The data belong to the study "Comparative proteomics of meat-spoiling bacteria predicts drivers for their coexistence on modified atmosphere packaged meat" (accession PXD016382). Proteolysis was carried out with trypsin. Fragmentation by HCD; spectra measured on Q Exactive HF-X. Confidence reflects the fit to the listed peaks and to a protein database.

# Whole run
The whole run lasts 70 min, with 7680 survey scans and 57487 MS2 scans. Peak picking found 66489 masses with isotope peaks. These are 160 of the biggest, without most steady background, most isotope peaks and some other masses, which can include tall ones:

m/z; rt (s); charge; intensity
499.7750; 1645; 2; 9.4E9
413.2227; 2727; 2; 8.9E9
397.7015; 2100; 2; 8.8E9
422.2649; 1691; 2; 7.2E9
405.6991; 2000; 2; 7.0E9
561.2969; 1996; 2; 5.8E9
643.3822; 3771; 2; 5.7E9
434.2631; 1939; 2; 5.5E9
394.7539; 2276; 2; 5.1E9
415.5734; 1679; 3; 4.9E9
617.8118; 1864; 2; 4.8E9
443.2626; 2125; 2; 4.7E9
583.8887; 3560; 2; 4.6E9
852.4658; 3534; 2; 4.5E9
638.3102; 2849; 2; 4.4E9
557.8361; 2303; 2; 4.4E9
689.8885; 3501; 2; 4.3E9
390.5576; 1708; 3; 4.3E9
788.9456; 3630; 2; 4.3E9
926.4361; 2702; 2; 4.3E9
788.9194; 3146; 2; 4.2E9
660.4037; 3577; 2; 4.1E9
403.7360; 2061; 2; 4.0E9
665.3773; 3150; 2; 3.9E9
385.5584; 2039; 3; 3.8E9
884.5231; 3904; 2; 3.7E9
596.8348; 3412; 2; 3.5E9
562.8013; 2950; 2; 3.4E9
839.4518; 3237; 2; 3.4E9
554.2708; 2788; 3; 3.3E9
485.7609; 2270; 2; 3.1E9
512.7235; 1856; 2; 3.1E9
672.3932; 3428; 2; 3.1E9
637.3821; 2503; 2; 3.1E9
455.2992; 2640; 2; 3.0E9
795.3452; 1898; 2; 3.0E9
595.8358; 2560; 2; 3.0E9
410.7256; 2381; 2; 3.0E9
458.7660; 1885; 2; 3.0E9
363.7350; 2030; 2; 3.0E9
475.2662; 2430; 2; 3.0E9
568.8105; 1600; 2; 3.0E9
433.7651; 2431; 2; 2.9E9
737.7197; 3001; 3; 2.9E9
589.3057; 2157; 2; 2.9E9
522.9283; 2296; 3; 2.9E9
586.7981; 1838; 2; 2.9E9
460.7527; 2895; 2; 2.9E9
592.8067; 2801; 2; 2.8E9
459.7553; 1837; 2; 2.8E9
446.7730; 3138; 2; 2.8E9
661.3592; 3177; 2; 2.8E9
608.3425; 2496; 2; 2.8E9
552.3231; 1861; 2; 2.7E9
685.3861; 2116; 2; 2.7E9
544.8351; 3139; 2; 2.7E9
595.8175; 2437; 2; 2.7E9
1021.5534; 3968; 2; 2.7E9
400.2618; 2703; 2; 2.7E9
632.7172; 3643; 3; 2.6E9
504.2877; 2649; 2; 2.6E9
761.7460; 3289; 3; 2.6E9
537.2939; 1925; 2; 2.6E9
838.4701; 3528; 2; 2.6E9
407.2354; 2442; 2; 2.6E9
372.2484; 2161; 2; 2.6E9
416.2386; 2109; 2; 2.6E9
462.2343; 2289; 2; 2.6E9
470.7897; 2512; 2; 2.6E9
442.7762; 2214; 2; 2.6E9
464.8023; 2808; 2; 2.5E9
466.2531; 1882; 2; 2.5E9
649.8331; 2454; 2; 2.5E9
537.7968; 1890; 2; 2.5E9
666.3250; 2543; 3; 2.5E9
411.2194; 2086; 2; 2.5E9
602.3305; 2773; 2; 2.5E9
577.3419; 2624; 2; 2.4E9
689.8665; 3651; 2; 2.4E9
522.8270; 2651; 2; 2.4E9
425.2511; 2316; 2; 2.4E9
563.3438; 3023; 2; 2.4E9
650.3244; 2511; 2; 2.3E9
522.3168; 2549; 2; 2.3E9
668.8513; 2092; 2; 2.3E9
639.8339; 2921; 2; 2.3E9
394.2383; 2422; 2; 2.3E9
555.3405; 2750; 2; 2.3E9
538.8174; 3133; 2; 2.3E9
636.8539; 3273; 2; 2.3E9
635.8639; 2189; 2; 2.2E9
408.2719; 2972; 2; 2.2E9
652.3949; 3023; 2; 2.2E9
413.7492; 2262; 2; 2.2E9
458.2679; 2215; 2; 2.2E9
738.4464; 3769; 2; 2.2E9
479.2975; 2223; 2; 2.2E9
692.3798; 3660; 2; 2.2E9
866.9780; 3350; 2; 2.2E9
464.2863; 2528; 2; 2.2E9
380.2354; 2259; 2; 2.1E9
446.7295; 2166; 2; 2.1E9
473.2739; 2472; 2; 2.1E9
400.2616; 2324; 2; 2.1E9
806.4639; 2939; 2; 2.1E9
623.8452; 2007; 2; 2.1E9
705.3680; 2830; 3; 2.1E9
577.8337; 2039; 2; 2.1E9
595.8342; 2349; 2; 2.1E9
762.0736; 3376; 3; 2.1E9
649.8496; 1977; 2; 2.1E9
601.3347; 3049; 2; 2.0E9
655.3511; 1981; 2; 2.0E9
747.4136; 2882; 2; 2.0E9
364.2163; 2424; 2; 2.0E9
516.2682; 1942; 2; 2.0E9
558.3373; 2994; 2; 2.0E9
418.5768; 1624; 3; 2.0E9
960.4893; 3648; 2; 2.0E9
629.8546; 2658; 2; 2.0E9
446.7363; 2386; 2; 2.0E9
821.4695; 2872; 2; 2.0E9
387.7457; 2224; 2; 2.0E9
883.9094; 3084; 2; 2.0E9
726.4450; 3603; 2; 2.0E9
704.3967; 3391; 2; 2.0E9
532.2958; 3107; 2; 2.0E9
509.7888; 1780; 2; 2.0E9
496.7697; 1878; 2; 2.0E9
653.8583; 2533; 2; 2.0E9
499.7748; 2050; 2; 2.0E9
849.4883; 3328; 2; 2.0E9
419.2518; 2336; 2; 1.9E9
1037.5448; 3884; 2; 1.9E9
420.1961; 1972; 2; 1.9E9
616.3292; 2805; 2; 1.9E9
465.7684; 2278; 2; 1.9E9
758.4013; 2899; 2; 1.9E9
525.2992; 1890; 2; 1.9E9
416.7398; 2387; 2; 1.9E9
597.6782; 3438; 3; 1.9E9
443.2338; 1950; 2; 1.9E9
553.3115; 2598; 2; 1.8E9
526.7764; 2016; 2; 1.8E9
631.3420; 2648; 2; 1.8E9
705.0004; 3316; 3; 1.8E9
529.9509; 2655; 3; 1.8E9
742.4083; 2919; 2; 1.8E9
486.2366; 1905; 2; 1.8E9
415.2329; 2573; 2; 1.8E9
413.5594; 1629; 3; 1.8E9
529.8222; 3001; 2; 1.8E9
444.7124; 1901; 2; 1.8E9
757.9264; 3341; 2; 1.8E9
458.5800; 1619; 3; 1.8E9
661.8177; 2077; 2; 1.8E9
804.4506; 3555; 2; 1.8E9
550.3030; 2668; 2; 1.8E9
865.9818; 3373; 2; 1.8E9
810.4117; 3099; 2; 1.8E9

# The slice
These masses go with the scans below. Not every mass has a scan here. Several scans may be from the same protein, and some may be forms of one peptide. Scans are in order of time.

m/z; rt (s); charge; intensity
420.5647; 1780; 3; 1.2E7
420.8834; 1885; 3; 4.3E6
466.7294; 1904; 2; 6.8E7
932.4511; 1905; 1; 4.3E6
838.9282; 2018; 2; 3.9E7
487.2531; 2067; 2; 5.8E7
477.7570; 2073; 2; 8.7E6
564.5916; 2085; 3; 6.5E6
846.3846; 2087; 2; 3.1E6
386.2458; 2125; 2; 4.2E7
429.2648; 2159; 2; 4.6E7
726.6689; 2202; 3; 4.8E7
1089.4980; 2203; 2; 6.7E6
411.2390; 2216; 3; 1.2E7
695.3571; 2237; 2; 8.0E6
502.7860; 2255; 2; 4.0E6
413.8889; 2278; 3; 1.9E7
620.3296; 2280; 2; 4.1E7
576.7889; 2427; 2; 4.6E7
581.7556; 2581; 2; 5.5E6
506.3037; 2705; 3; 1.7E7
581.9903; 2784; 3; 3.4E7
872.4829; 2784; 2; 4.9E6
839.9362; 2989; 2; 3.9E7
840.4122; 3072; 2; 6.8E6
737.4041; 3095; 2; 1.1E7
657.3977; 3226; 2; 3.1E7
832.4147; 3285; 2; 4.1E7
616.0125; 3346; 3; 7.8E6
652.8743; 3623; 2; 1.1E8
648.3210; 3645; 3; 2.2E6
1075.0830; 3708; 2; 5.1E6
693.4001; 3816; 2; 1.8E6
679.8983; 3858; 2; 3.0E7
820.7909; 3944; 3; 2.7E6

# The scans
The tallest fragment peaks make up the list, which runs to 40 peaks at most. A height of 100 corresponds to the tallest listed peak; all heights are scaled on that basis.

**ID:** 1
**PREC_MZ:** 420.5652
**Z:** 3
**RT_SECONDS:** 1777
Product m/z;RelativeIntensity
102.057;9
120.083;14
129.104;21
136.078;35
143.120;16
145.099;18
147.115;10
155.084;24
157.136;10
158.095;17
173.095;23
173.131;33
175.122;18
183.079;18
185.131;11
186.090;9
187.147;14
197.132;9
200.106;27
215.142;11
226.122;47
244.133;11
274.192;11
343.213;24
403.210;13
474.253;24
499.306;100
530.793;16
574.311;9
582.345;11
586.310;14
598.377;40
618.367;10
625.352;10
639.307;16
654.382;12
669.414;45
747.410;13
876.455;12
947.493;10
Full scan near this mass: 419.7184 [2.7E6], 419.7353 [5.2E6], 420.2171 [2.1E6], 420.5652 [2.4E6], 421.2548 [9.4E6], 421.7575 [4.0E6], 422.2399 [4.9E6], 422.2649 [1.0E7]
ID: AQIAEESDRLK (prob. 0.99)
From: tRNA uridine 5-carboxymethylaminomethyl modification enzyme MnmG (trmF, A0A1D2KGJ1)
Peak annotations: immonium E at 102.057, y1-18 at 129.104, y1 at 147.115, b2-17 at 183.079, b2 at 200.106, y8(2+) at 474.253, y9(2+) at 530.793, y10-17(2+) at 586.310, y5 at 618.367, y6 at 747.410, y7 at 876.455, y8 at 947.493
Probable co-eluting peptide: ATAVGVPAR, 2+, precursor 421.25. Ions: b2 at 173.095, y1 at 175.122, b3 at 244.133, y3 at 343.213, y5 at 499.306, y6 at 598.377, y7 at 669.414

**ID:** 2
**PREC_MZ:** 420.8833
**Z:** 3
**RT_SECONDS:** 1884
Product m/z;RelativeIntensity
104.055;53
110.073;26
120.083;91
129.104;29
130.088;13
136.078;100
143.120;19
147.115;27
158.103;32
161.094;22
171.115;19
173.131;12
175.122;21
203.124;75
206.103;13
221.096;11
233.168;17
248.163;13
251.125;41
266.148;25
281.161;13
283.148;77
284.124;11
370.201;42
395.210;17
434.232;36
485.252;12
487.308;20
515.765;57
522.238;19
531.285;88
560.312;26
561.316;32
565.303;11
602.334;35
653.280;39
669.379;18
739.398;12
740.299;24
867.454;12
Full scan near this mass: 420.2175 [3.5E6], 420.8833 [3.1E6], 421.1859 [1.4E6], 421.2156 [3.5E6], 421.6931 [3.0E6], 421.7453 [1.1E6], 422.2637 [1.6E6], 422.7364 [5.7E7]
ID: MVYGAHDVVNR (prob. 0.99)
From: Malonate-semialdehyde dehydrogenase (mmsA, A0A1D2LHN9)
Peak annotations: immonium M at 104.055, immonium H at 110.073, immonium Y at 136.078, y1 at 175.122, a2 at 203.124, int(YG) at 221.096, y6(2+) at 370.201, y8(2+) at 434.232, y4 at 487.308, y9(2+) at 515.765, b5 at 522.238, y10(2+) at 565.303, y5 at 602.334, y6 at 739.398, y8 at 867.454

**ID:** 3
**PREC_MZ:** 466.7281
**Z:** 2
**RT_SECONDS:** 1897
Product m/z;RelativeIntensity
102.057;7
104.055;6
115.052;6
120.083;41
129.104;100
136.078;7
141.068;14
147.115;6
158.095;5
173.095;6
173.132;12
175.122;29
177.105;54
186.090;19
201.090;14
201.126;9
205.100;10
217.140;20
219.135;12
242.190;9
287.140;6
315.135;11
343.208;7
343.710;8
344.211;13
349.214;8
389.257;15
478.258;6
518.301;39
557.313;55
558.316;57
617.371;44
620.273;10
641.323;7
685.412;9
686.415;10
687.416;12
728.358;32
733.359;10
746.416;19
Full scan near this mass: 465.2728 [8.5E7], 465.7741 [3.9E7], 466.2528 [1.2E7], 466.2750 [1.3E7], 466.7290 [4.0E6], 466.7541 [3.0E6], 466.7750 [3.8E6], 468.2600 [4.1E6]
ID: GFSYETTK (prob. 0.99)
From: tRNA uridine 5-carboxymethylaminomethyl modification enzyme MnmG (trmF, A0A1D2KGJ1)
Peak annotations: immonium E at 102.057, immonium F at 120.083, y1-18 at 129.104, immonium Y at 136.078, y1 at 147.115, a2 at 177.105, b2 at 205.100, y3 at 349.214, y4 at 478.258, y5 at 641.323, y6 at 728.358
Probable co-eluting peptide: GGAEVETLR, 2+, precursor 466.25. Ions: b2 at 115.052, y1 at 175.122, b3 at 186.090, b4 at 315.135, y3 at 389.257, y4 at 518.301, y5 at 617.371, y6 at 746.416

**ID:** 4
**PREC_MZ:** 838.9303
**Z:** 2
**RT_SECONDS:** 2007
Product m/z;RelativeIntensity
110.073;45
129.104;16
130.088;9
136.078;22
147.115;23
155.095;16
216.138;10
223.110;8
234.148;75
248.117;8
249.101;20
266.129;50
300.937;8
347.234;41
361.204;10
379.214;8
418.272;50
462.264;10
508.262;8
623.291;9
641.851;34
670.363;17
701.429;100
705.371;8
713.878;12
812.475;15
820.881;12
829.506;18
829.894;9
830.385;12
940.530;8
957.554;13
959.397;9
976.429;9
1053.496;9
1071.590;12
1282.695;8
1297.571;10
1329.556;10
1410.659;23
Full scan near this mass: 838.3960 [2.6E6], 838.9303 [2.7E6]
ID: YSSGPNNQQPSVALSK (prob. 0.99)
From: tRNA uridine 5-carboxymethylaminomethyl modification enzyme MnmG (trmF, A0A1D2KGJ1)
Peak annotations: y1-18 at 129.104, y1-17 at 130.088, immonium Y at 136.078, y1 at 147.115, y2-18 at 216.138, a2 at 223.110, y2 at 234.148, y3 at 347.234, y4 at 418.272, y12(2+) at 641.851, y13(2+) at 670.363, y7 at 701.429, y14-17(2+) at 705.371, y14(2+) at 713.878, y9-17 at 940.530, y9 at 957.554, b9-17 at 959.397, b9 at 976.429, y10 at 1071.590, y12 at 1282.695
Probable co-eluting peptide: HQLEDAENNYDLSK, 2+, precursor 838.40. Ions: b2 at 266.129, b3 at 379.214, y4 at 462.264, b4 at 508.262, b5 at 623.291, y9 at 1053.496, y11 at 1297.571, b11 at 1329.556, y12 at 1410.659

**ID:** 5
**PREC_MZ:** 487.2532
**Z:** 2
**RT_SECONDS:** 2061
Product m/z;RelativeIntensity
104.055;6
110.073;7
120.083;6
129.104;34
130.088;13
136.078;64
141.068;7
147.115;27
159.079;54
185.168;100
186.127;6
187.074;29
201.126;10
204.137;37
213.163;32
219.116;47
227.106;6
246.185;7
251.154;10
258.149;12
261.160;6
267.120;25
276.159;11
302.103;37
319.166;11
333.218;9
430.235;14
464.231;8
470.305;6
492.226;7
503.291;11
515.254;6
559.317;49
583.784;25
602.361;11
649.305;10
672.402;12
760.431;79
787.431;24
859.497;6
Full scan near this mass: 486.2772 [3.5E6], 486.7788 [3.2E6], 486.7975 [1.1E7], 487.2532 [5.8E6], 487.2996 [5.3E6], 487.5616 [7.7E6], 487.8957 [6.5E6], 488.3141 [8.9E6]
ID: DADLPESVK (prob. 0.99)
From: Malonate-semialdehyde dehydrogenase (mmsA, A0A1D2LHN9)
Peak annotations: y1-18 at 129.104, y1-17 at 130.088, y1 at 147.115, a2 at 159.079, b2 at 187.074, y2 at 246.185, b3 at 302.103, y3 at 333.218, y5 at 559.317, y6 at 672.402, y7 at 787.431
Probable co-eluting peptide: LVSAVEQVK, 2+, precursor 486.80. Ions: b2 at 213.163, b5 at 470.305, y4 at 503.291, y5 at 602.361, y7 at 760.431, y8 at 859.497

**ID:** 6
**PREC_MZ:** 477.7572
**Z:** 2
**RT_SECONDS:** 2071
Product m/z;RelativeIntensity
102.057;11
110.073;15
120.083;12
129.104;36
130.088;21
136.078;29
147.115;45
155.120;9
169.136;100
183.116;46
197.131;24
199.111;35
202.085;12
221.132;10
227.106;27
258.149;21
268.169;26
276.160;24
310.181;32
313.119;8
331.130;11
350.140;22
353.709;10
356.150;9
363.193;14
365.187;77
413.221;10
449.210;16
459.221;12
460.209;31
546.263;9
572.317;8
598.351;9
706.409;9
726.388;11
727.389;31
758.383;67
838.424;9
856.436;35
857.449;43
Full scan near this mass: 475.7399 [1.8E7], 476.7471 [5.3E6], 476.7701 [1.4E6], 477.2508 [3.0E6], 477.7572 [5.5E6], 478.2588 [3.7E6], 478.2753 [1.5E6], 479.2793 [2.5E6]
ID: PVGEYVYK (prob. 0.99)
From: Malonate-semialdehyde dehydrogenase (mmsA, A0A1D2LHN9)
Peak annotations: immonium E at 102.057, y1-18 at 129.104, y1-17 at 130.088, immonium Y at 136.078, y1 at 147.115, a2 at 169.136, b2 at 197.131, y2 at 310.181, int(GEY) at 350.140, b4-18 at 365.187, int(VGEY) at 449.210, b5 at 546.263, y4 at 572.317, y6 at 758.383, y7 at 857.449

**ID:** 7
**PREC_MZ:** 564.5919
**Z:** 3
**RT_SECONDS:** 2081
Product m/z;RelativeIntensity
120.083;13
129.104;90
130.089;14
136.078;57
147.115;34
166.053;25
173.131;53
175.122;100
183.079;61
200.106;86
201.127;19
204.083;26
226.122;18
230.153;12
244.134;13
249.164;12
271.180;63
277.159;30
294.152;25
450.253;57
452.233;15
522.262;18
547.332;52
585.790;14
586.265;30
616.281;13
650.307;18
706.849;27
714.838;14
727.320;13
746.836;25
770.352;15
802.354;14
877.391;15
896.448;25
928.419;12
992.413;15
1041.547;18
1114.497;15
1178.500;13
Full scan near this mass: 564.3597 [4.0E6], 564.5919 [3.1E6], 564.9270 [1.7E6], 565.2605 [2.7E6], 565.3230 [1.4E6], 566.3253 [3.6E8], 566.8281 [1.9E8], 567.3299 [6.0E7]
ID: AQADKWDYQYEM[+15.9949]K (prob. 0.99)
From: tRNA uridine 5-carboxymethylaminomethyl modification enzyme MnmG (trmF, A0A1D2KGJ1)
Peak annotations: y1-18 at 129.104, y1-17 at 130.089, immonium Y at 136.078, y1 at 147.115, b2-17 at 183.079, b2 at 200.106, y2-64 at 230.153, y2 at 294.152, y4-64 at 522.262, y4 at 586.265, y11-64(2+) at 714.838, y11(2+) at 746.836, y12-17(2+) at 802.354, y6 at 877.391, y7-64 at 928.419, y7 at 992.413, y8-64 at 1114.497, y8 at 1178.500

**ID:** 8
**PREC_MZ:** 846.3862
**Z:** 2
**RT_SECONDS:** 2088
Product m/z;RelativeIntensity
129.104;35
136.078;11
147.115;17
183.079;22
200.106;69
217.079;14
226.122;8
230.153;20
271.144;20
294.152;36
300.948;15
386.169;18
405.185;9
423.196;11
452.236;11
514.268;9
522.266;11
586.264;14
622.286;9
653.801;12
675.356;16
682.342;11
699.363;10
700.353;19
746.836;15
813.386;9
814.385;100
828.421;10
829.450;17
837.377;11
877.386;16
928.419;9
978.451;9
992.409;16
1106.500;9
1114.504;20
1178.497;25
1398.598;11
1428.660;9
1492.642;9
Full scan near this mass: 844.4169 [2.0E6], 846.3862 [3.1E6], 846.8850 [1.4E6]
The same neutral mass as scan 7, at another charge and at about the same time. Recurring here: that scan's b2, y1, y2, y4, y6, y7, y8 and y11(2+).
ID: AQADKWDYQYEM[+15.9949]K (prob. 0.99)
From: tRNA uridine 5-carboxymethylaminomethyl modification enzyme MnmG (trmF, A0A1D2KGJ1)
Peak annotations: y1-18 at 129.104, immonium Y at 136.078, y1 at 147.115, b2-17 at 183.079, b2 at 200.106, y2-64 at 230.153, b3 at 271.144, y2 at 294.152, b4 at 386.169, y3-18 at 405.185, y3 at 423.196, b5 at 514.268, y4-64 at 522.266, y4 at 586.264, y9(2+) at 653.801, b6-18 at 682.342, b6 at 700.353, y11(2+) at 746.836, y6-64 at 813.386, prec-64(2+) at 814.385, prec-18(2+) at 837.377, y6 at 877.386, y7-64 at 928.419, b8 at 978.451, y7 at 992.409, b9 at 1106.500, y8-64 at 1114.504, y8 at 1178.497, b11 at 1398.598, y11-64 at 1428.660, y11 at 1492.642

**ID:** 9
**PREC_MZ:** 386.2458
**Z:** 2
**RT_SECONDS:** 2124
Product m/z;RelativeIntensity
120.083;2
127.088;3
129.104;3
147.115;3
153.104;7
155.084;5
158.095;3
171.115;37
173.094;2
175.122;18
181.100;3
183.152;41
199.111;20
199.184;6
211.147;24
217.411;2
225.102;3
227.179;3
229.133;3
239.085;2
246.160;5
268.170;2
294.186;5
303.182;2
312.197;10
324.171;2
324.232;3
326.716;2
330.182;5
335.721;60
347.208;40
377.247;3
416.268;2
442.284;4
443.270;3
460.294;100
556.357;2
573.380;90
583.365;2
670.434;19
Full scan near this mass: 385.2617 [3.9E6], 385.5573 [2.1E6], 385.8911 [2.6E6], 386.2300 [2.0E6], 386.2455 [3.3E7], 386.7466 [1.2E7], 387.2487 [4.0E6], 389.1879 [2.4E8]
ID: TPLLTAR (prob. 0.99)
From: Malonate-semialdehyde dehydrogenase (mmsA, A0A1D2LHN9)
Peak annotations: int(TA-18) at 155.084, y1-17 at 158.095, a2 at 171.115, int(TA) at 173.094, y1 at 175.122, b2-18 at 181.100, int(PL-28) at 183.152, b2 at 199.111, int(LL-28) at 199.184, int(PL) at 211.147, int(LL) at 227.179, y2-17 at 229.133, y2 at 246.160, b3-18 at 294.186, b3 at 312.197, int(PLL) at 324.232, y6-18(2+) at 326.716, y3-17 at 330.182, y6(2+) at 335.721, y3 at 347.208, y4-18 at 442.284, y4-17 at 443.270, y4 at 460.294, y5-17 at 556.357, y5 at 573.380, y6 at 670.434

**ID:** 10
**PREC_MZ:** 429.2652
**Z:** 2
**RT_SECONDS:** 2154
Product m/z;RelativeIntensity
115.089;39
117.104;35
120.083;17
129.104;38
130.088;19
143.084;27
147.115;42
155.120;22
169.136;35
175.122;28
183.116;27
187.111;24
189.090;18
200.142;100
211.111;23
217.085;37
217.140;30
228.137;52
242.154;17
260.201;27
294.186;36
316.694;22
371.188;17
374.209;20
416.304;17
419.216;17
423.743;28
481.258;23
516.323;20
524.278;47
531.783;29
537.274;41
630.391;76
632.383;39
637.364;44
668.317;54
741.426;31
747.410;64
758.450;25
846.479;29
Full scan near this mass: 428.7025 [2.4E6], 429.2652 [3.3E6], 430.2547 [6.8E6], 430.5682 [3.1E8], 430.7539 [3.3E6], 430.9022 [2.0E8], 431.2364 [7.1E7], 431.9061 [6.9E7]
ID: VQIQELK (prob. 0.95)
From: Malonate-semialdehyde dehydrogenase (mmsA, A0A1D2LHN9)
Peak annotations: y1-18 at 129.104, y1-17 at 130.088, y1 at 147.115, a2 at 200.142, b2-17 at 211.111, b2 at 228.137, y2 at 260.201, y5 at 630.391, y6-17 at 741.426, y6 at 758.450

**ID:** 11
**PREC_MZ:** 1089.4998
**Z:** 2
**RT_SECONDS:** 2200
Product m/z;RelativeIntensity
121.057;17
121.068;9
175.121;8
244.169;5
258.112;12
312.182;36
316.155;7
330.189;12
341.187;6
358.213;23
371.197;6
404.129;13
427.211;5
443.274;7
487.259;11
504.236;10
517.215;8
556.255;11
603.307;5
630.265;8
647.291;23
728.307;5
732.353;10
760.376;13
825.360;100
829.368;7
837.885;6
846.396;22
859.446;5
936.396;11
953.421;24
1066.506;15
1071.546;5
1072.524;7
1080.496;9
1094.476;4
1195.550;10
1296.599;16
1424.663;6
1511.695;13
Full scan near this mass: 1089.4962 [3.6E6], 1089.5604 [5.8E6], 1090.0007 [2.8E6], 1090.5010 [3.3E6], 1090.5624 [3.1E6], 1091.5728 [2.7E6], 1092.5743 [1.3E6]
ID: STSIDYSQTEIQPGDEDHR (prob. 0.99)
From: tRNA uridine 5-carboxymethylaminomethyl modification enzyme MnmG (trmF, A0A1D2KGJ1)
Peak annotations: y1 at 175.121, b3-18 at 258.112, y2 at 312.182, int(SID) at 316.155, b4-18 at 371.197, y3 at 427.211, b5 at 504.236, y4 at 556.255, y6 at 728.307, y7 at 825.360, y14-17(2+) at 829.368, y14(2+) at 837.885, y8-17 at 936.396, y8 at 953.421, y9 at 1066.506, prec-18(2+) at 1080.496, b10-18 at 1094.476, y10 at 1195.550, y11 at 1296.599, y12 at 1424.663, y13 at 1511.695

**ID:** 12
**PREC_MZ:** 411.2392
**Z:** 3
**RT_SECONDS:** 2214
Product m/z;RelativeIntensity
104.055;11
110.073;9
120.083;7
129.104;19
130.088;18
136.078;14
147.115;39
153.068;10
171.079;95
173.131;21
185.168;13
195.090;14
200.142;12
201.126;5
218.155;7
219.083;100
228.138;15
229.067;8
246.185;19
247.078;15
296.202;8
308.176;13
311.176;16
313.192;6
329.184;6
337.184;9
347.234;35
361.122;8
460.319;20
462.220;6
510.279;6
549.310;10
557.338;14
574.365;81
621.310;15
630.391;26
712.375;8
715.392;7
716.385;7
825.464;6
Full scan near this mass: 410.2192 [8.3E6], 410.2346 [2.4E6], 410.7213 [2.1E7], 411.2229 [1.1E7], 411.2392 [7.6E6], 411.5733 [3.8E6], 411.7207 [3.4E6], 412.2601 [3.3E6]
ID: VIGHIYPAYAK (prob. 0.99)
From: Glycerol-3-phosphate acyltransferase (plsY, A0A1D2L603)
Peak annotations: immonium H at 110.073, y1-18 at 129.104, y1-17 at 130.088, immonium Y at 136.078, y1 at 147.115, a2 at 185.168, y2-18 at 200.142, y2-17 at 201.126, y2 at 218.155, y9(2+) at 510.279, y5 at 549.310, y6 at 712.375, y7 at 825.464

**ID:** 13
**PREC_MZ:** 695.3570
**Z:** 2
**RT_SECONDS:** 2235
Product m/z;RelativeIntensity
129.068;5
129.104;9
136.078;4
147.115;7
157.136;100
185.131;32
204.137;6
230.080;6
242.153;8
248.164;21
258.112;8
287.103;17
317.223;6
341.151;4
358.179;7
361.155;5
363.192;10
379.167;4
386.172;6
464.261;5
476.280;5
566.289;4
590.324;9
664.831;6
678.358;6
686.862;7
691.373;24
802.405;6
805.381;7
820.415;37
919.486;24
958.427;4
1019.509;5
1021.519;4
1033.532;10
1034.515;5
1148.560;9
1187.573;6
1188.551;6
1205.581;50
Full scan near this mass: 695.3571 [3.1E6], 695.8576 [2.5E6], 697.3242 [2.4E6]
ID: AIGN[+0.9840]NVETNLDTK (prob. 0.50); alternatively AIGNN[+0.9840]VETNLDTK (prob. 0.45)
Localization is not certain.
From: LytR family transcriptional regulator (CNY62_05840, A0A1D2L3G1)
Peak annotations (best match): y1-18 at 129.104, y1 at 147.115, a2 at 157.136, b2 at 185.131, int(N[+0.9840]N) at 230.080, b3 at 242.153, y2 at 248.164, int(GN[+0.9840]N) at 287.103, y3 at 363.192, int(GN[+0.9840]NV) at 386.172, y4 at 476.280, y5 at 590.324, y6 at 691.373, y7-18 at 802.405, y7 at 820.415, y8 at 919.486, y9 at 1033.532, y10 at 1148.560, y11-18 at 1187.573, y11-17 at 1188.551, y11 at 1205.581

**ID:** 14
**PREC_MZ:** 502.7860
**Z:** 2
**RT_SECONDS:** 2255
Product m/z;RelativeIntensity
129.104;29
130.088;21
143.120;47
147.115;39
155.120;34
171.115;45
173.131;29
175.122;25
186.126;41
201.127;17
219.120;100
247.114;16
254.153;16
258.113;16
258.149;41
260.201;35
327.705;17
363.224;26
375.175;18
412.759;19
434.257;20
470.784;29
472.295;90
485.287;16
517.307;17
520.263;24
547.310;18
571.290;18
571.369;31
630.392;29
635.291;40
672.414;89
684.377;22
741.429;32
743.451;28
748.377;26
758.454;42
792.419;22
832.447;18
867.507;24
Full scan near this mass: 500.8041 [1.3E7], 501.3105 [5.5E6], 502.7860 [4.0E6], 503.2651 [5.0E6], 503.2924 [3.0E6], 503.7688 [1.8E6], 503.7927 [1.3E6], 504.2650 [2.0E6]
Against scan 10, this peptide measures about 147.04 Da heavier. Recurring here: scan 10's y1, y2, y5 and y6. Shifted by that mass: scan 10's b2 to 375.175 (b3 here).
ID: M[+15.9949]VQIQELK (prob. 0.99)
From: Malonate-semialdehyde dehydrogenase (mmsA, A0A1D2LHN9)
Peak annotations: y1-18 at 129.104, y1-17 at 130.088, y1 at 147.115, a2 at 219.120, b2 at 247.114, y2 at 260.201, b3 at 375.175, prec-64(2+) at 470.784, y4 at 517.307, y5 at 630.392, y6-17 at 741.429, y6 at 758.454

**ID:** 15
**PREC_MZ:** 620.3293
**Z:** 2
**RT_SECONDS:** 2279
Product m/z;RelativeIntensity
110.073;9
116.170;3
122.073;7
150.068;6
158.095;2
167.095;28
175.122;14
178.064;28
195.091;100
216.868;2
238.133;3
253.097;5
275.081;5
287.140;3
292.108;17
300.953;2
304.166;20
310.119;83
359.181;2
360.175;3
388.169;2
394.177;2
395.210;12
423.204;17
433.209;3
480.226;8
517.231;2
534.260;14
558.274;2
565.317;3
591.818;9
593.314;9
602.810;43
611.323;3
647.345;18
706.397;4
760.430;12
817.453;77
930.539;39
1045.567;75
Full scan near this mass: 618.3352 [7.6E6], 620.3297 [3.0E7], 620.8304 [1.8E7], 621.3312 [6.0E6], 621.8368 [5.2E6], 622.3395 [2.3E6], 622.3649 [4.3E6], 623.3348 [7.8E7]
ID: GHDIGLITEER (prob. 0.99)
From: tRNA uridine 5-carboxymethylaminomethyl modification enzyme MnmG (trmF, A0A1D2KGJ1)
Peak annotations: immonium H at 110.073, y1-17 at 158.095, a2 at 167.095, y1 at 175.122, b2 at 195.091, int(HD) at 253.097, y2-17 at 287.140, b3-18 at 292.108, y2 at 304.166, b3 at 310.119, a4 at 395.210, b4 at 423.204, y3 at 433.209, b5 at 480.226, y4-17 at 517.231, y4 at 534.260, a6 at 565.317, y10(2+) at 591.818, b6 at 593.314, prec-18(2+) at 611.323, y5 at 647.345, b7 at 706.397, y6 at 760.430, y7 at 817.453, y8 at 930.539, y9 at 1045.567

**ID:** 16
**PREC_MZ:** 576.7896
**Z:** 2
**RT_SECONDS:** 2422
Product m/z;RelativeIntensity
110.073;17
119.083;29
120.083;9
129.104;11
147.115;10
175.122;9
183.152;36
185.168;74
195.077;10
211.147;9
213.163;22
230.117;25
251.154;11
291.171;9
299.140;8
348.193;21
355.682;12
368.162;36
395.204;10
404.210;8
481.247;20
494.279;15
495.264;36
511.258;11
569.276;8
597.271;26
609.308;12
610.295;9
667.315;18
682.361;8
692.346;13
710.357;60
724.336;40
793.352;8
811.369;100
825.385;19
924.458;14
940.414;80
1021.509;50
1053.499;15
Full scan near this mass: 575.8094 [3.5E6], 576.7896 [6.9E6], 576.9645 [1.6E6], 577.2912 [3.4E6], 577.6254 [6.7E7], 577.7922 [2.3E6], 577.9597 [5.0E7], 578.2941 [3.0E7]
ID: VLDDTDFTAR (prob. 0.99)
From: Alkaline shock response membrane anchor protein AmaP (BTBSAS_120073, A0A1D2KWJ1)
Peak annotations: immonium F at 120.083, y1 at 175.122, a2 at 185.168, b2 at 213.163, y6(2+) at 355.682, y4 at 494.279, y5 at 609.308, y6-18 at 692.346, y6 at 710.357, y7 at 825.385, y8 at 940.414, y9 at 1053.499
Probable co-eluting peptide: TQTEHLPISGGDFGGSK, 3+, precursor 577.63. Ions: y1 at 147.115, b2 at 230.117, y3 at 291.171, y4 at 348.193, y5 at 495.264, b5 at 597.271, y6 at 610.295, y7 at 667.315, y8 at 724.336, y9 at 811.369, y10 at 924.458, y11 at 1021.509

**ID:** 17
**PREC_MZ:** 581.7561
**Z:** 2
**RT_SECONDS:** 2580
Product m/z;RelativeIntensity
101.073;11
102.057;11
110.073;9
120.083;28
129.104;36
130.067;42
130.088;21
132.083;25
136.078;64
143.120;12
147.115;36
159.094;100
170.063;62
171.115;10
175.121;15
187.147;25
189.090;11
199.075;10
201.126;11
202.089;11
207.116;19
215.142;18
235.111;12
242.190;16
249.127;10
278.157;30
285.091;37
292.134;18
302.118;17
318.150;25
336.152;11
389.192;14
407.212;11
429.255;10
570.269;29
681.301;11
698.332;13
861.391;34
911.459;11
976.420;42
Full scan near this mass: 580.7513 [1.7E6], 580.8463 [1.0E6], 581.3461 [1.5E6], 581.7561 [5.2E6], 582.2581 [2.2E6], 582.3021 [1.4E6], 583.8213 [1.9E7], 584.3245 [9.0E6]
ID: WDYQYEMK (prob. 0.99)
From: tRNA uridine 5-carboxymethylaminomethyl modification enzyme MnmG (trmF, A0A1D2KGJ1)
Peak annotations: immonium Q at 101.073, immonium E at 102.057, y1-18 at 129.104, y1-17 at 130.088, immonium Y at 136.078, y1 at 147.115, immonium W at 159.094, y2 at 278.157, int(YQ) at 292.134, b2 at 302.118, y3-18 at 389.192, y4 at 570.269, y5-17 at 681.301, y5 at 698.332, y6 at 861.391, y7 at 976.420

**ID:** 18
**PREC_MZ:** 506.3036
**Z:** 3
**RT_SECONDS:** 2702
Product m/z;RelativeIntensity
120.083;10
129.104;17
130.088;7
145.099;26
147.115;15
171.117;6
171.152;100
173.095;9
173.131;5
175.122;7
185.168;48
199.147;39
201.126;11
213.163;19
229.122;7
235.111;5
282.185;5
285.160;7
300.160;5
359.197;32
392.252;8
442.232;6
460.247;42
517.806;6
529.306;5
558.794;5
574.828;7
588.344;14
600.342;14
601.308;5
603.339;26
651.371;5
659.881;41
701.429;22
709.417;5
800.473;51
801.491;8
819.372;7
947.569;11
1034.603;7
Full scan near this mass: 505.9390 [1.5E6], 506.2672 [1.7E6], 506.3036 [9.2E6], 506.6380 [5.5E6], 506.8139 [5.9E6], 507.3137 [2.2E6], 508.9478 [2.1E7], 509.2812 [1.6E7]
ID: VVLGNSFVLKPSEK (prob. 0.99)
From: Malonate-semialdehyde dehydrogenase (mmsA, A0A1D2LHN9)
Peak annotations: immonium F at 120.083, y1-18 at 129.104, y1-17 at 130.088, y1 at 147.115, int(LG) at 171.117, a2 at 171.152, y3-18(2+) at 173.095, int(VL-28) at 185.168, b2 at 199.147, int(VL) at 213.163, int(SF) at 235.111, int(LGN) at 285.160, y4-18 at 442.232, y4 at 460.247, y9(2+) at 517.806, y10(2+) at 574.828, y5 at 588.344, y11(2+) at 603.339, y12-17(2+) at 651.371, y12(2+) at 659.881, y6 at 701.429, y13(2+) at 709.417, y8 at 947.569, y9 at 1034.603

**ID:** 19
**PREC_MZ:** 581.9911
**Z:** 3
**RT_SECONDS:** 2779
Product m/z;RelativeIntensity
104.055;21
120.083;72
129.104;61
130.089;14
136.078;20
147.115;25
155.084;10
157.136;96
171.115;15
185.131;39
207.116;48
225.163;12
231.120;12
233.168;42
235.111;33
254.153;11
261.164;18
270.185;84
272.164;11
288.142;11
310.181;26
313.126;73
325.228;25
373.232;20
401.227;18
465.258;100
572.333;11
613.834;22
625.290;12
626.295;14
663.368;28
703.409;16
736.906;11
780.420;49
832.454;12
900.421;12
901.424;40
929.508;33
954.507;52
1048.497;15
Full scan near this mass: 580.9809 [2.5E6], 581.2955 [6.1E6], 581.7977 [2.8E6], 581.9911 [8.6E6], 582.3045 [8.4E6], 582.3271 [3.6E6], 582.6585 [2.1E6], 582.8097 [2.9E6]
ID: ALSFVGSKPVGEYVYK (prob. 0.75); alternatively AISFVGSKPVGEYVYK (prob. 0.10)
Leucine and isoleucine cannot be told apart here.
From: Malonate-semialdehyde dehydrogenase (mmsA, A0A1D2LHN9)
Peak annotations (best match): immonium F at 120.083, y1-18 at 129.104, y1-17 at 130.089, immonium Y at 136.078, y1 at 147.115, a2 at 157.136, b2 at 185.131, b3-18 at 254.153, b3 at 272.164, y2 at 310.181, int(KPV) at 325.228, b4-18 at 401.227, y11(2+) at 613.834, y12(2+) at 663.368, y13(2+) at 736.906, y14(2+) at 780.420, y8 at 954.507

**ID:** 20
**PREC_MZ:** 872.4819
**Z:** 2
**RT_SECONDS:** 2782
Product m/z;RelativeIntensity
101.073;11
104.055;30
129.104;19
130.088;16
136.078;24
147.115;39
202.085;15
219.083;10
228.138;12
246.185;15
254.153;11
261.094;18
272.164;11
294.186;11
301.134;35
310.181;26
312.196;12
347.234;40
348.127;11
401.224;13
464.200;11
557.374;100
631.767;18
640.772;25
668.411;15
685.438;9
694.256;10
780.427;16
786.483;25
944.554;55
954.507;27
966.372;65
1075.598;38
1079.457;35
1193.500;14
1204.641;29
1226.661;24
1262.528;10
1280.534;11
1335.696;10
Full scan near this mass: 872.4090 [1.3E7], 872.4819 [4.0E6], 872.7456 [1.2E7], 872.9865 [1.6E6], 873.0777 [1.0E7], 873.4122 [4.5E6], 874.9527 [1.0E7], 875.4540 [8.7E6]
ID: ALSFVGSKPVGEYVYK (prob. 0.75); alternatively AISFVGSKPVGEYVYK (prob. 0.10)
Leucine and isoleucine cannot be told apart here.
From: Malonate-semialdehyde dehydrogenase (mmsA, A0A1D2LHN9)
Peak annotations (best match): y1-18 at 129.104, y1-17 at 130.088, immonium Y at 136.078, y1 at 147.115, b3-18 at 254.153, b3 at 272.164, y2 at 310.181, b4-18 at 401.224, y14(2+) at 780.427, y8 at 954.507, y11 at 1226.661
Probable co-eluting peptide: YHYDDSGQINSMEMASTQPITVK, 3+, precursor 872.41. Ions: y2 at 246.185, b2 at 301.134, y3 at 347.234, b3 at 464.200, y5 at 557.374, y6 at 685.438, b5 at 694.256, y7 at 786.483, y9 at 944.554, b8 at 966.372, y10 at 1075.598, b9 at 1079.457, b10 at 1193.500, y11 at 1204.641, b11 at 1280.534

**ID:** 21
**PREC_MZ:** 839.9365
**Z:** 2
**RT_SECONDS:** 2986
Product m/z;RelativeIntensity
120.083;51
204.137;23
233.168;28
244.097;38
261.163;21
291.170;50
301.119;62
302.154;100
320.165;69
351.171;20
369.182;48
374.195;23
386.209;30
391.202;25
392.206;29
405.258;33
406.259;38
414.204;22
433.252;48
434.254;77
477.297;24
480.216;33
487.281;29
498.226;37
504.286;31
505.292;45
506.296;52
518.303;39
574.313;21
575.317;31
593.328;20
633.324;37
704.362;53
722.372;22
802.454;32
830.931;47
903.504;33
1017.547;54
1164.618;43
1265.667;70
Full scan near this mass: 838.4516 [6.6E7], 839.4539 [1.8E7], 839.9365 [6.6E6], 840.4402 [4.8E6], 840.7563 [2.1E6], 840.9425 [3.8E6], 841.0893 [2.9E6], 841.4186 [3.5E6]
ID: QDGITFNTGNINLSGK (prob. 0.99)
From: LytR family transcriptional regulator (CNY62_05840, A0A1D2L3G1)
Peak annotations: immonium F at 120.083, y2 at 204.137, b2 at 244.097, y3 at 291.170, b3 at 301.119, a4 at 386.209, b4 at 414.204, b5-17 at 498.226, y5 at 518.303, y8 at 802.454, prec-18(2+) at 830.931, y9 at 903.504, y10 at 1017.547, y11 at 1164.618, y12 at 1265.667

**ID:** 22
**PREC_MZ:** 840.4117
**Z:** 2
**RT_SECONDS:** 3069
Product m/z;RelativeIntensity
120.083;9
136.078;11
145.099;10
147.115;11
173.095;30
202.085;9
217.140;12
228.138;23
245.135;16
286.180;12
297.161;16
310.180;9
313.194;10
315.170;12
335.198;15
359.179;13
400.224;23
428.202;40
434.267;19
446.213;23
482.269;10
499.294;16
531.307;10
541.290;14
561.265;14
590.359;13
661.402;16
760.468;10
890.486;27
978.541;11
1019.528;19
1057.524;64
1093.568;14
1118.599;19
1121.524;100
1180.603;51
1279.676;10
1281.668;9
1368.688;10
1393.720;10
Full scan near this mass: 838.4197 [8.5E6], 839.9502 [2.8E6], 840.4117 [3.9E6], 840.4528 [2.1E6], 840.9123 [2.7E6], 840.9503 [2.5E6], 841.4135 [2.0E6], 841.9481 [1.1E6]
ID: MLNSIPGLENASM[+15.9949]MR (prob. 0.50); alternatively MLNSIPGLENASMM[+15.9949]R (prob. 0.40)
Localization is not certain.
From: tRNA uridine 5-carboxymethylaminomethyl modification enzyme MnmG (trmF, A0A1D2KGJ1)
Peak annotations (best match): a2 at 217.140, b2 at 245.135, int(LNS-18) at 297.161, int(LNS) at 315.170, b3 at 359.179, b4-18 at 428.202, b4 at 446.213, b5-18 at 541.290, y10(2+) at 561.265, y10-64 at 1057.524, y10 at 1121.524
Probable co-eluting peptide: TALNVSDSMVAGVVTSK, 2+, precursor 839.95. Ions: y1 at 147.115, b2 at 173.095, b3 at 286.180, y3 at 335.198, b4 at 400.224, y4 at 434.267, b5 at 499.294, y6 at 590.359, y7 at 661.402, y8 at 760.468, y10 at 978.541, y11 at 1093.568, y12 at 1180.603, y13 at 1279.676, y14 at 1393.720

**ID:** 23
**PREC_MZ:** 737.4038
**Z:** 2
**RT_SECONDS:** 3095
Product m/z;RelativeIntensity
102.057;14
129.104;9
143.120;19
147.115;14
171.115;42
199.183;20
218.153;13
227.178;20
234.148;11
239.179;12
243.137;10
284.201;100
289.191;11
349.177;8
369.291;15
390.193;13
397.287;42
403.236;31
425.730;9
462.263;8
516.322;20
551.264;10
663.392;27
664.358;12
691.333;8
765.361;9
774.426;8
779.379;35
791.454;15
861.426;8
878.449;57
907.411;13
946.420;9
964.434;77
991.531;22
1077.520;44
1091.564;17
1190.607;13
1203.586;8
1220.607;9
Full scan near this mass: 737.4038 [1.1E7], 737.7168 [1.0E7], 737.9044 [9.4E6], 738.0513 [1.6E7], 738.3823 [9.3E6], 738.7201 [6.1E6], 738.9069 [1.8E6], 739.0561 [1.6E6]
ID: AVLLLGTDNDLDSK (prob. 0.99)
From: LytR family transcriptional regulator (CNY62_05840, A0A1D2L3G1)
Peak annotations: y1-18 at 129.104, a2 at 143.120, y1 at 147.115, b2 at 171.115, int(LL-28) at 199.183, int(LL) at 227.178, y2 at 234.148, b3 at 284.201, y3 at 349.177, a4 at 369.291, b4 at 397.287, y4 at 462.263, y6 at 691.333, y8 at 907.411, y9-18 at 946.420, y9 at 964.434, y10 at 1077.520, y11 at 1190.607

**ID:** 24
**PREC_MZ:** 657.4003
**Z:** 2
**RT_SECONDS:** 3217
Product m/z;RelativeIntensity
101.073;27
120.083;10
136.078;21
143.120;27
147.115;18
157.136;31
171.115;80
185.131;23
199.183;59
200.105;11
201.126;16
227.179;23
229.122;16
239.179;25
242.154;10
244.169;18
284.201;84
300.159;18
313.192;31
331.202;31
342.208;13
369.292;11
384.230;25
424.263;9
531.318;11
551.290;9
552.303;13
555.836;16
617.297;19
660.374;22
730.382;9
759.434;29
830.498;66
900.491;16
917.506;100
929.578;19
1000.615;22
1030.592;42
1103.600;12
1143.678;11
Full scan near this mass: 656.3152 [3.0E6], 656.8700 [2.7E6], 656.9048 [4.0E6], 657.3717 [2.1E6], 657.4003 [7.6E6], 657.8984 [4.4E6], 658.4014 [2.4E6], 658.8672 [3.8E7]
ID: VALLSAVETVSPK (prob. 0.99)
From: Phosphotransacetylase (BTBSAS_100103, A0A291BVQ7)
Peak annotations: a2 at 143.120, y1 at 147.115, int(AL-28) at 157.136, b2 at 171.115, int(AL) at 185.131, int(LL-28) at 199.183, int(LS) at 201.126, int(LL) at 227.179, int(VE) at 229.122, y2 at 244.169, b3 at 284.201, int(AVE) at 300.159, y3-18 at 313.192, y3 at 331.202, y5 at 531.318, y7 at 759.434, y9 at 917.506, y10 at 1030.592, y11 at 1143.678

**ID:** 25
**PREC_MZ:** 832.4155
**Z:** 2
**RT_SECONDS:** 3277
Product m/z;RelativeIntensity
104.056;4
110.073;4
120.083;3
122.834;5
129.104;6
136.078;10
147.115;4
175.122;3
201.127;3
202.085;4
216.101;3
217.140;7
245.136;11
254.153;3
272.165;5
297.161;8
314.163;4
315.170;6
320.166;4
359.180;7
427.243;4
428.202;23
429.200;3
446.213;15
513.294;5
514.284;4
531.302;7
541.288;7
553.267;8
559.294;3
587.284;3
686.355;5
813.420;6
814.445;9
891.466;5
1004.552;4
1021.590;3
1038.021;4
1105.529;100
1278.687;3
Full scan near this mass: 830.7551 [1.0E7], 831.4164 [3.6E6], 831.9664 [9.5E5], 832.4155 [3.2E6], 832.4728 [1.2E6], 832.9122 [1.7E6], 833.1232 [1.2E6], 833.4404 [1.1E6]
ID: MLNSIPGLENASMMR (prob. 0.90)
From: tRNA uridine 5-carboxymethylaminomethyl modification enzyme MnmG (trmF, A0A1D2KGJ1)
Peak annotations: immonium M at 104.056, y1 at 175.122, int(SI) at 201.127, int(NS) at 202.085, a2 at 217.140, b2 at 245.136, int(LNS-18) at 297.161, int(LNS) at 315.170, b3 at 359.180, b4-18 at 428.202, b4 at 446.213, a5 at 531.302, b5-18 at 541.288, y10(2+) at 553.267, b5 at 559.294, y10 at 1105.529

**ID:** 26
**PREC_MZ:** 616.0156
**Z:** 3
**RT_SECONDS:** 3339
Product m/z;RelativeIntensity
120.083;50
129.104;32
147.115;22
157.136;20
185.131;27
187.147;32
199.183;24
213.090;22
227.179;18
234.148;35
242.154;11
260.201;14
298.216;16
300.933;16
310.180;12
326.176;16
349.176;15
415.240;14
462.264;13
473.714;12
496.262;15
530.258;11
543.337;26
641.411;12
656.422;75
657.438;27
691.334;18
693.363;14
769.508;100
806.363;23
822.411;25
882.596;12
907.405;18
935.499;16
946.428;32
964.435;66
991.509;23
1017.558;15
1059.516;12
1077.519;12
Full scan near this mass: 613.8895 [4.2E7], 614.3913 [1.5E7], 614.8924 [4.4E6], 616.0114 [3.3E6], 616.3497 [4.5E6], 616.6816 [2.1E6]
Relative to scan 23, this peptide measures about 372.23 Da heavier. The peaks in common include scan 23's y1, y2, y3, y4, y6, y8, y9 and y10. Shifted by that mass: scan 23's b2 to 543.337 (b5 here), b3 to 656.422 (b6 here), b4 to 769.508 (b7 here).
ID: KPFAVLLLGTDNDLDSK (prob. 0.99)
From: LytR family transcriptional regulator (CNY62_05840, A0A1D2L3G1)
Peak annotations: immonium F at 120.083, y1-18 at 129.104, y1 at 147.115, int(LL-28) at 199.183, int(LL) at 227.179, y2 at 234.148, y3 at 349.176, int(PFAV) at 415.240, y4 at 462.264, y9-18(2+) at 473.714, y10-18(2+) at 530.258, b5 at 543.337, int(PFAVLL) at 641.411, b6 at 656.422, y6 at 691.334, b7 at 769.508, y7 at 806.363, b8 at 882.596, y8 at 907.405, y9-18 at 946.428, y9 at 964.435, y10-18 at 1059.516, y10 at 1077.519
Probable co-eluting peptide: LALLEADVNFK, 2+, precursor 616.86. Ions: b2 at 185.131, b3 at 298.216, y6 at 693.363, y7 at 822.411, y8 at 935.499

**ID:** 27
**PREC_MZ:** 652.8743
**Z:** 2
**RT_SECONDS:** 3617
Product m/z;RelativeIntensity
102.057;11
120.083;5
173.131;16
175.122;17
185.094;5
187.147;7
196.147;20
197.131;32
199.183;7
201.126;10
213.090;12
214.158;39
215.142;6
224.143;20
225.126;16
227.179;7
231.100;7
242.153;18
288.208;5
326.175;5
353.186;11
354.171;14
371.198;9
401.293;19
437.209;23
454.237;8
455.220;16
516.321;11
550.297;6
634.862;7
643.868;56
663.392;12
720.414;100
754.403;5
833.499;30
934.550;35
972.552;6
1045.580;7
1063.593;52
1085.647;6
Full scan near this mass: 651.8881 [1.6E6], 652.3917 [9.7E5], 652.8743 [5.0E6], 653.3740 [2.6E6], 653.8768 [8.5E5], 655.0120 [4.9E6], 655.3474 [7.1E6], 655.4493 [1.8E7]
ID: QLETLGFDLLR (prob. 0.99)
From: tRNA uridine 5-carboxymethylaminomethyl modification enzyme MnmG (trmF, A0A1D2KGJ1)
Peak annotations: immonium E at 102.057, immonium F at 120.083, y1 at 175.122, int(TL-28) at 187.147, int(TL-18) at 197.131, int(LL-28) at 199.183, int(ET-18) at 213.090, a2 at 214.158, int(TL) at 215.142, b2-18 at 224.143, b2-17 at 225.126, int(LL) at 227.179, int(ET) at 231.100, b2 at 242.153, y2 at 288.208, b3-18 at 353.186, b3-17 at 354.171, b3 at 371.198, y3 at 401.293, b4-18 at 454.237, b4-17 at 455.220, y4 at 516.321, prec-18(2+) at 643.868, y5 at 663.392, y6 at 720.414, y7 at 833.499, y8 at 934.550, y9-18 at 1045.580, y9 at 1063.593

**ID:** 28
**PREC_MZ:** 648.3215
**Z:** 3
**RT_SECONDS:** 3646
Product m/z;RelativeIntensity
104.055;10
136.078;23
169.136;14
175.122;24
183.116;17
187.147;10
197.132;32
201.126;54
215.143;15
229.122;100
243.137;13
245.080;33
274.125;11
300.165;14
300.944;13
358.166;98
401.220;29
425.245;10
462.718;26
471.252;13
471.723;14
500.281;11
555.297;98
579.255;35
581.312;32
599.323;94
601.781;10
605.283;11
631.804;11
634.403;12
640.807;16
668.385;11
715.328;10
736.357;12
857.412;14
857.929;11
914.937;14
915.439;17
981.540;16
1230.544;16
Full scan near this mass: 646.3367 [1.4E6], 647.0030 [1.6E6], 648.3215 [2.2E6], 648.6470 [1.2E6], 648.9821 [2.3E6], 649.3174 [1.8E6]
ID: not identified

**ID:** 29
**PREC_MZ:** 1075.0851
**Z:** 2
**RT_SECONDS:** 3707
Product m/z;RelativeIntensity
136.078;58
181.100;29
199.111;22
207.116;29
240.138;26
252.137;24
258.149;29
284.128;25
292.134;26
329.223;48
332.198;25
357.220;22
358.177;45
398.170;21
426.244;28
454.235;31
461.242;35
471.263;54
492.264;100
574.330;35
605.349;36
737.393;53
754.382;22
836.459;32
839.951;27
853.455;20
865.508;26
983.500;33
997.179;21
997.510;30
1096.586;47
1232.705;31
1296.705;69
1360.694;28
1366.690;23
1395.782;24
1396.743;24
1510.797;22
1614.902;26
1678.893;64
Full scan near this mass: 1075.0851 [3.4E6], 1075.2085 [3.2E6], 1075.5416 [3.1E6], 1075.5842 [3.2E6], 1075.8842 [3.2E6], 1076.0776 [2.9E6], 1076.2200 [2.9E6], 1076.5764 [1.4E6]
ID: ISGVNPADVSILM[+15.9949]VYLEQGK (prob. 0.99)
From: tRNA uridine 5-carboxymethylaminomethyl modification enzyme MnmG (trmF, A0A1D2KGJ1)
Peak annotations: immonium Y at 136.078, b3-18 at 240.138, b3 at 258.149, int(PAD) at 284.128, a4 at 329.223, y3 at 332.198, b4 at 357.220, int(SGVN) at 358.177, int(NPAD) at 398.170, b5-17 at 454.235, y4 at 461.242, b5 at 471.263, y5 at 574.330, y6 at 737.393, b8 at 754.382, y7 at 836.459, y15(2+) at 839.951, b9 at 853.455, y8 at 983.500, y9 at 1096.586, y11-64 at 1232.705, y11 at 1296.705, y12 at 1395.782, y13 at 1510.797, y15-64 at 1614.902, y15 at 1678.893

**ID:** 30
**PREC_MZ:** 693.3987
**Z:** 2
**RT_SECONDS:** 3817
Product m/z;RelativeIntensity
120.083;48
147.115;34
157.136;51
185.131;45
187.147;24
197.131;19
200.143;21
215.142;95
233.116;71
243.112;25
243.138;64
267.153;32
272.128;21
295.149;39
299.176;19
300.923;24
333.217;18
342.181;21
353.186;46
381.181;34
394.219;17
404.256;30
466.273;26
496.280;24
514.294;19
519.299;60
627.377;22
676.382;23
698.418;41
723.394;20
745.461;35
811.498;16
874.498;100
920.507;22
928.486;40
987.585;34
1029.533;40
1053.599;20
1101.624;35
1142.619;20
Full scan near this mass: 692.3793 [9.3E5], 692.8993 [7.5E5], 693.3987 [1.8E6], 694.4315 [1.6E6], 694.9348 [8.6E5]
ID: LASLELAIQNVVD at M+1 (prob. 0.99)
From: Phosphotransacetylase (BTBSAS_100103, A0A291BVQ7)
Peak annotations: a2 at 157.136, b2 at 185.131, y2 at 233.116, int(QNV) at 342.181, b5-18 at 496.280, b5 at 514.294, b6 at 627.377, b7 at 698.418, b8 at 811.498, b10 at 1053.599

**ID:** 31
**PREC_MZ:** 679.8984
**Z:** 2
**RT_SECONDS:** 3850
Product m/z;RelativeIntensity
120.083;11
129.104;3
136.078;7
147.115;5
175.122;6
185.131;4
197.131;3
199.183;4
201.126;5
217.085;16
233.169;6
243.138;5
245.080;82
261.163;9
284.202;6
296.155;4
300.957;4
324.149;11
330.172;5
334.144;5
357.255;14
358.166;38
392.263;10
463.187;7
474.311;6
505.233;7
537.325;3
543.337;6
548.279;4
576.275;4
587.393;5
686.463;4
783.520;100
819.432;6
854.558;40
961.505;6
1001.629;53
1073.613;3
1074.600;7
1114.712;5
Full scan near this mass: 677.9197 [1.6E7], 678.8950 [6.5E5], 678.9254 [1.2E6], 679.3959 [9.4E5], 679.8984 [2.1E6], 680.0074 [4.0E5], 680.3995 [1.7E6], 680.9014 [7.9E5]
ID: DEIFAPVLSIVR (prob. 0.99)
From: Malonate-semialdehyde dehydrogenase (mmsA, A0A1D2LHN9)
Peak annotations: immonium F at 120.083, y1 at 175.122, int(PV) at 197.131, int(LS) at 201.126, a2 at 217.085, int(IF-28) at 233.169, int(EI) at 243.138, b2 at 245.080, int(IF) at 261.163, a3 at 330.172, b3 at 358.166, y7(2+) at 392.263, y4 at 474.311, b4 at 505.233, a5 at 548.279, b5 at 576.275, y5 at 587.393, y6 at 686.463, y7 at 783.520, y8 at 854.558, y9 at 1001.629, y10 at 1114.712

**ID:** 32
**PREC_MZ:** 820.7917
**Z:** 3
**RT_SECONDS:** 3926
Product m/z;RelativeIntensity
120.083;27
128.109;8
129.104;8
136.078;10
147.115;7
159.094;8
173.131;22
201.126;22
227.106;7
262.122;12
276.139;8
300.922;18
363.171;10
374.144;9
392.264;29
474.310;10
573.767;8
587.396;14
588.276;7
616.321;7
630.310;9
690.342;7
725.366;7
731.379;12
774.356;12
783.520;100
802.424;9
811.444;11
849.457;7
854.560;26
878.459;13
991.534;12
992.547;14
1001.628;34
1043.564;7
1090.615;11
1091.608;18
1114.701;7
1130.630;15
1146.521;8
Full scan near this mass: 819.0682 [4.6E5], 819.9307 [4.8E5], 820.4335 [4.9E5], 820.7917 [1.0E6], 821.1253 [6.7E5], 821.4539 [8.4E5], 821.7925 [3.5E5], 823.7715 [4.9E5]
Relative to scan 31, the neutral mass is about 1101.57 Da heavier. Recurring here: that scan's y4, y5, y7, y7(2+), y8 and y9.
ID: VTPEM[+15.9949]TIWKDEIFAPVLSIVR (prob. 0.90)
From: Malonate-semialdehyde dehydrogenase (mmsA, A0A1D2LHN9)
Peak annotations: immonium F at 120.083, immonium W at 159.094, a2 at 173.131, b2 at 201.126, int(PE) at 227.106, int(PEM[+15.9949]) at 374.144, y7(2+) at 392.264, y4 at 474.310, y5 at 587.396, int(PEM[+15.9949]TI) at 588.276, int(PEM[+15.9949]TIW) at 774.356, y7 at 783.520, y8 at 854.560, y9 at 1001.628, y19(2+) at 1130.630

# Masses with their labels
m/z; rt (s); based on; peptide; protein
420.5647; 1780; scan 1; AQIAEESDRLK; trmF
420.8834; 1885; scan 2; MVYGAHDVVNR; mmsA
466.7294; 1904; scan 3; GFSYETTK; trmF
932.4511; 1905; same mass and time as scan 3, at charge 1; GFSYETTK; trmF
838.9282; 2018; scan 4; YSSGPNNQQPSVALSK; trmF
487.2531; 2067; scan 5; DADLPESVK; mmsA
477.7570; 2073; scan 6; PVGEYVYK; mmsA
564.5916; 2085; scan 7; AQADKWDYQYEM[+15.9949]K; trmF
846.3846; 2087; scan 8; AQADKWDYQYEM[+15.9949]K; trmF
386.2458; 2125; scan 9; TPLLTAR; mmsA
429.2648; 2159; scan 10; VQIQELK; mmsA
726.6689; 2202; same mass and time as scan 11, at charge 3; STSIDYSQTEIQPGDEDHR; trmF
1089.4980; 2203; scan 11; STSIDYSQTEIQPGDEDHR; trmF
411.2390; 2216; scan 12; VIGHIYPAYAK; plsY
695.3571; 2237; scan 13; AIGN[+0.9840]NVETNLDTK (site uncertain); LytR family transcriptional regulator (A0A1D2L3G1)
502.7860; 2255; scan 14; M[+15.9949]VQIQELK; mmsA
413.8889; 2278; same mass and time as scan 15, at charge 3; GHDIGLITEER; trmF
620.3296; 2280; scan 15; GHDIGLITEER; trmF
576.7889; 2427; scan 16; VLDDTDFTAR; Alkaline shock response membrane anchor protein AmaP (A0A1D2KWJ1)
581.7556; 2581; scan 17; WDYQYEMK; trmF
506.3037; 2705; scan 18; VVLGNSFVLKPSEK; mmsA
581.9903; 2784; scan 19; ALSFVGSKPVGEYVYK (I or L uncertain); mmsA
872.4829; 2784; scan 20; ALSFVGSKPVGEYVYK (I or L uncertain); mmsA
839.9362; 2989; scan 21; QDGITFNTGNINLSGK; LytR family transcriptional regulator (A0A1D2L3G1)
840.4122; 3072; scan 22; MLNSIPGLENASM[+15.9949]MR (site uncertain); trmF
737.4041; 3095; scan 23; AVLLLGTDNDLDSK; LytR family transcriptional regulator (A0A1D2L3G1)
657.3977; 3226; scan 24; VALLSAVETVSPK; Phosphotransacetylase (A0A291BVQ7)
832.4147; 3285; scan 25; MLNSIPGLENASMMR; trmF
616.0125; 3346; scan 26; KPFAVLLLGTDNDLDSK; LytR family transcriptional regulator (A0A1D2L3G1)
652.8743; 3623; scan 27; QLETLGFDLLR; trmF
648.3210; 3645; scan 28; unassigned; -
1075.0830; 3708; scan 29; ISGVNPADVSILM[+15.9949]VYLEQGK; trmF
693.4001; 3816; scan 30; LASLELAIQNVVD at M+1; Phosphotransacetylase (A0A291BVQ7)
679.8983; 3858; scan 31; DEIFAPVLSIVR; mmsA
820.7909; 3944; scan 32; VTPEM[+15.9949]TIWKDEIFAPVLSIVR; mmsA

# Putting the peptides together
- Scans 1, 3, 4, 7, 8, 11, 15, 17, 22, 25, 27 and 29: 10 peptides of tRNA uridine 5-carboxymethylaminomethyl modification enzyme MnmG (trmF, A0A1D2KGJ1). These scans cover residues 99-111, 172-198, 209-235, 325-339, 453-463, 472-482 and 604-623 of its 631 residues.
- Scans 2, 5, 6, 9, 10, 14, 18, 19, 20, 31 and 32: 10 peptides of Malonate-semialdehyde dehydrogenase (mmsA, A0A1D2LHN9). These scans cover residues 1-8, 167-187, 204-214, 223-238, 262-270 and 372-392 of its 486 residues.
- Scans 13, 21, 23 and 26: 4 peptides of LytR family transcriptional regulator (CNY62_05840, A0A1D2L3G1). These scans cover residues 65-81, 181-196 and 245-257 of its 318 residues.
- Scans 24 and 30: 2 peptides of Phosphotransacetylase (BTBSAS_100103, A0A291BVQ7). These scans cover residues 157-169 and 270-282 of its 282 residues.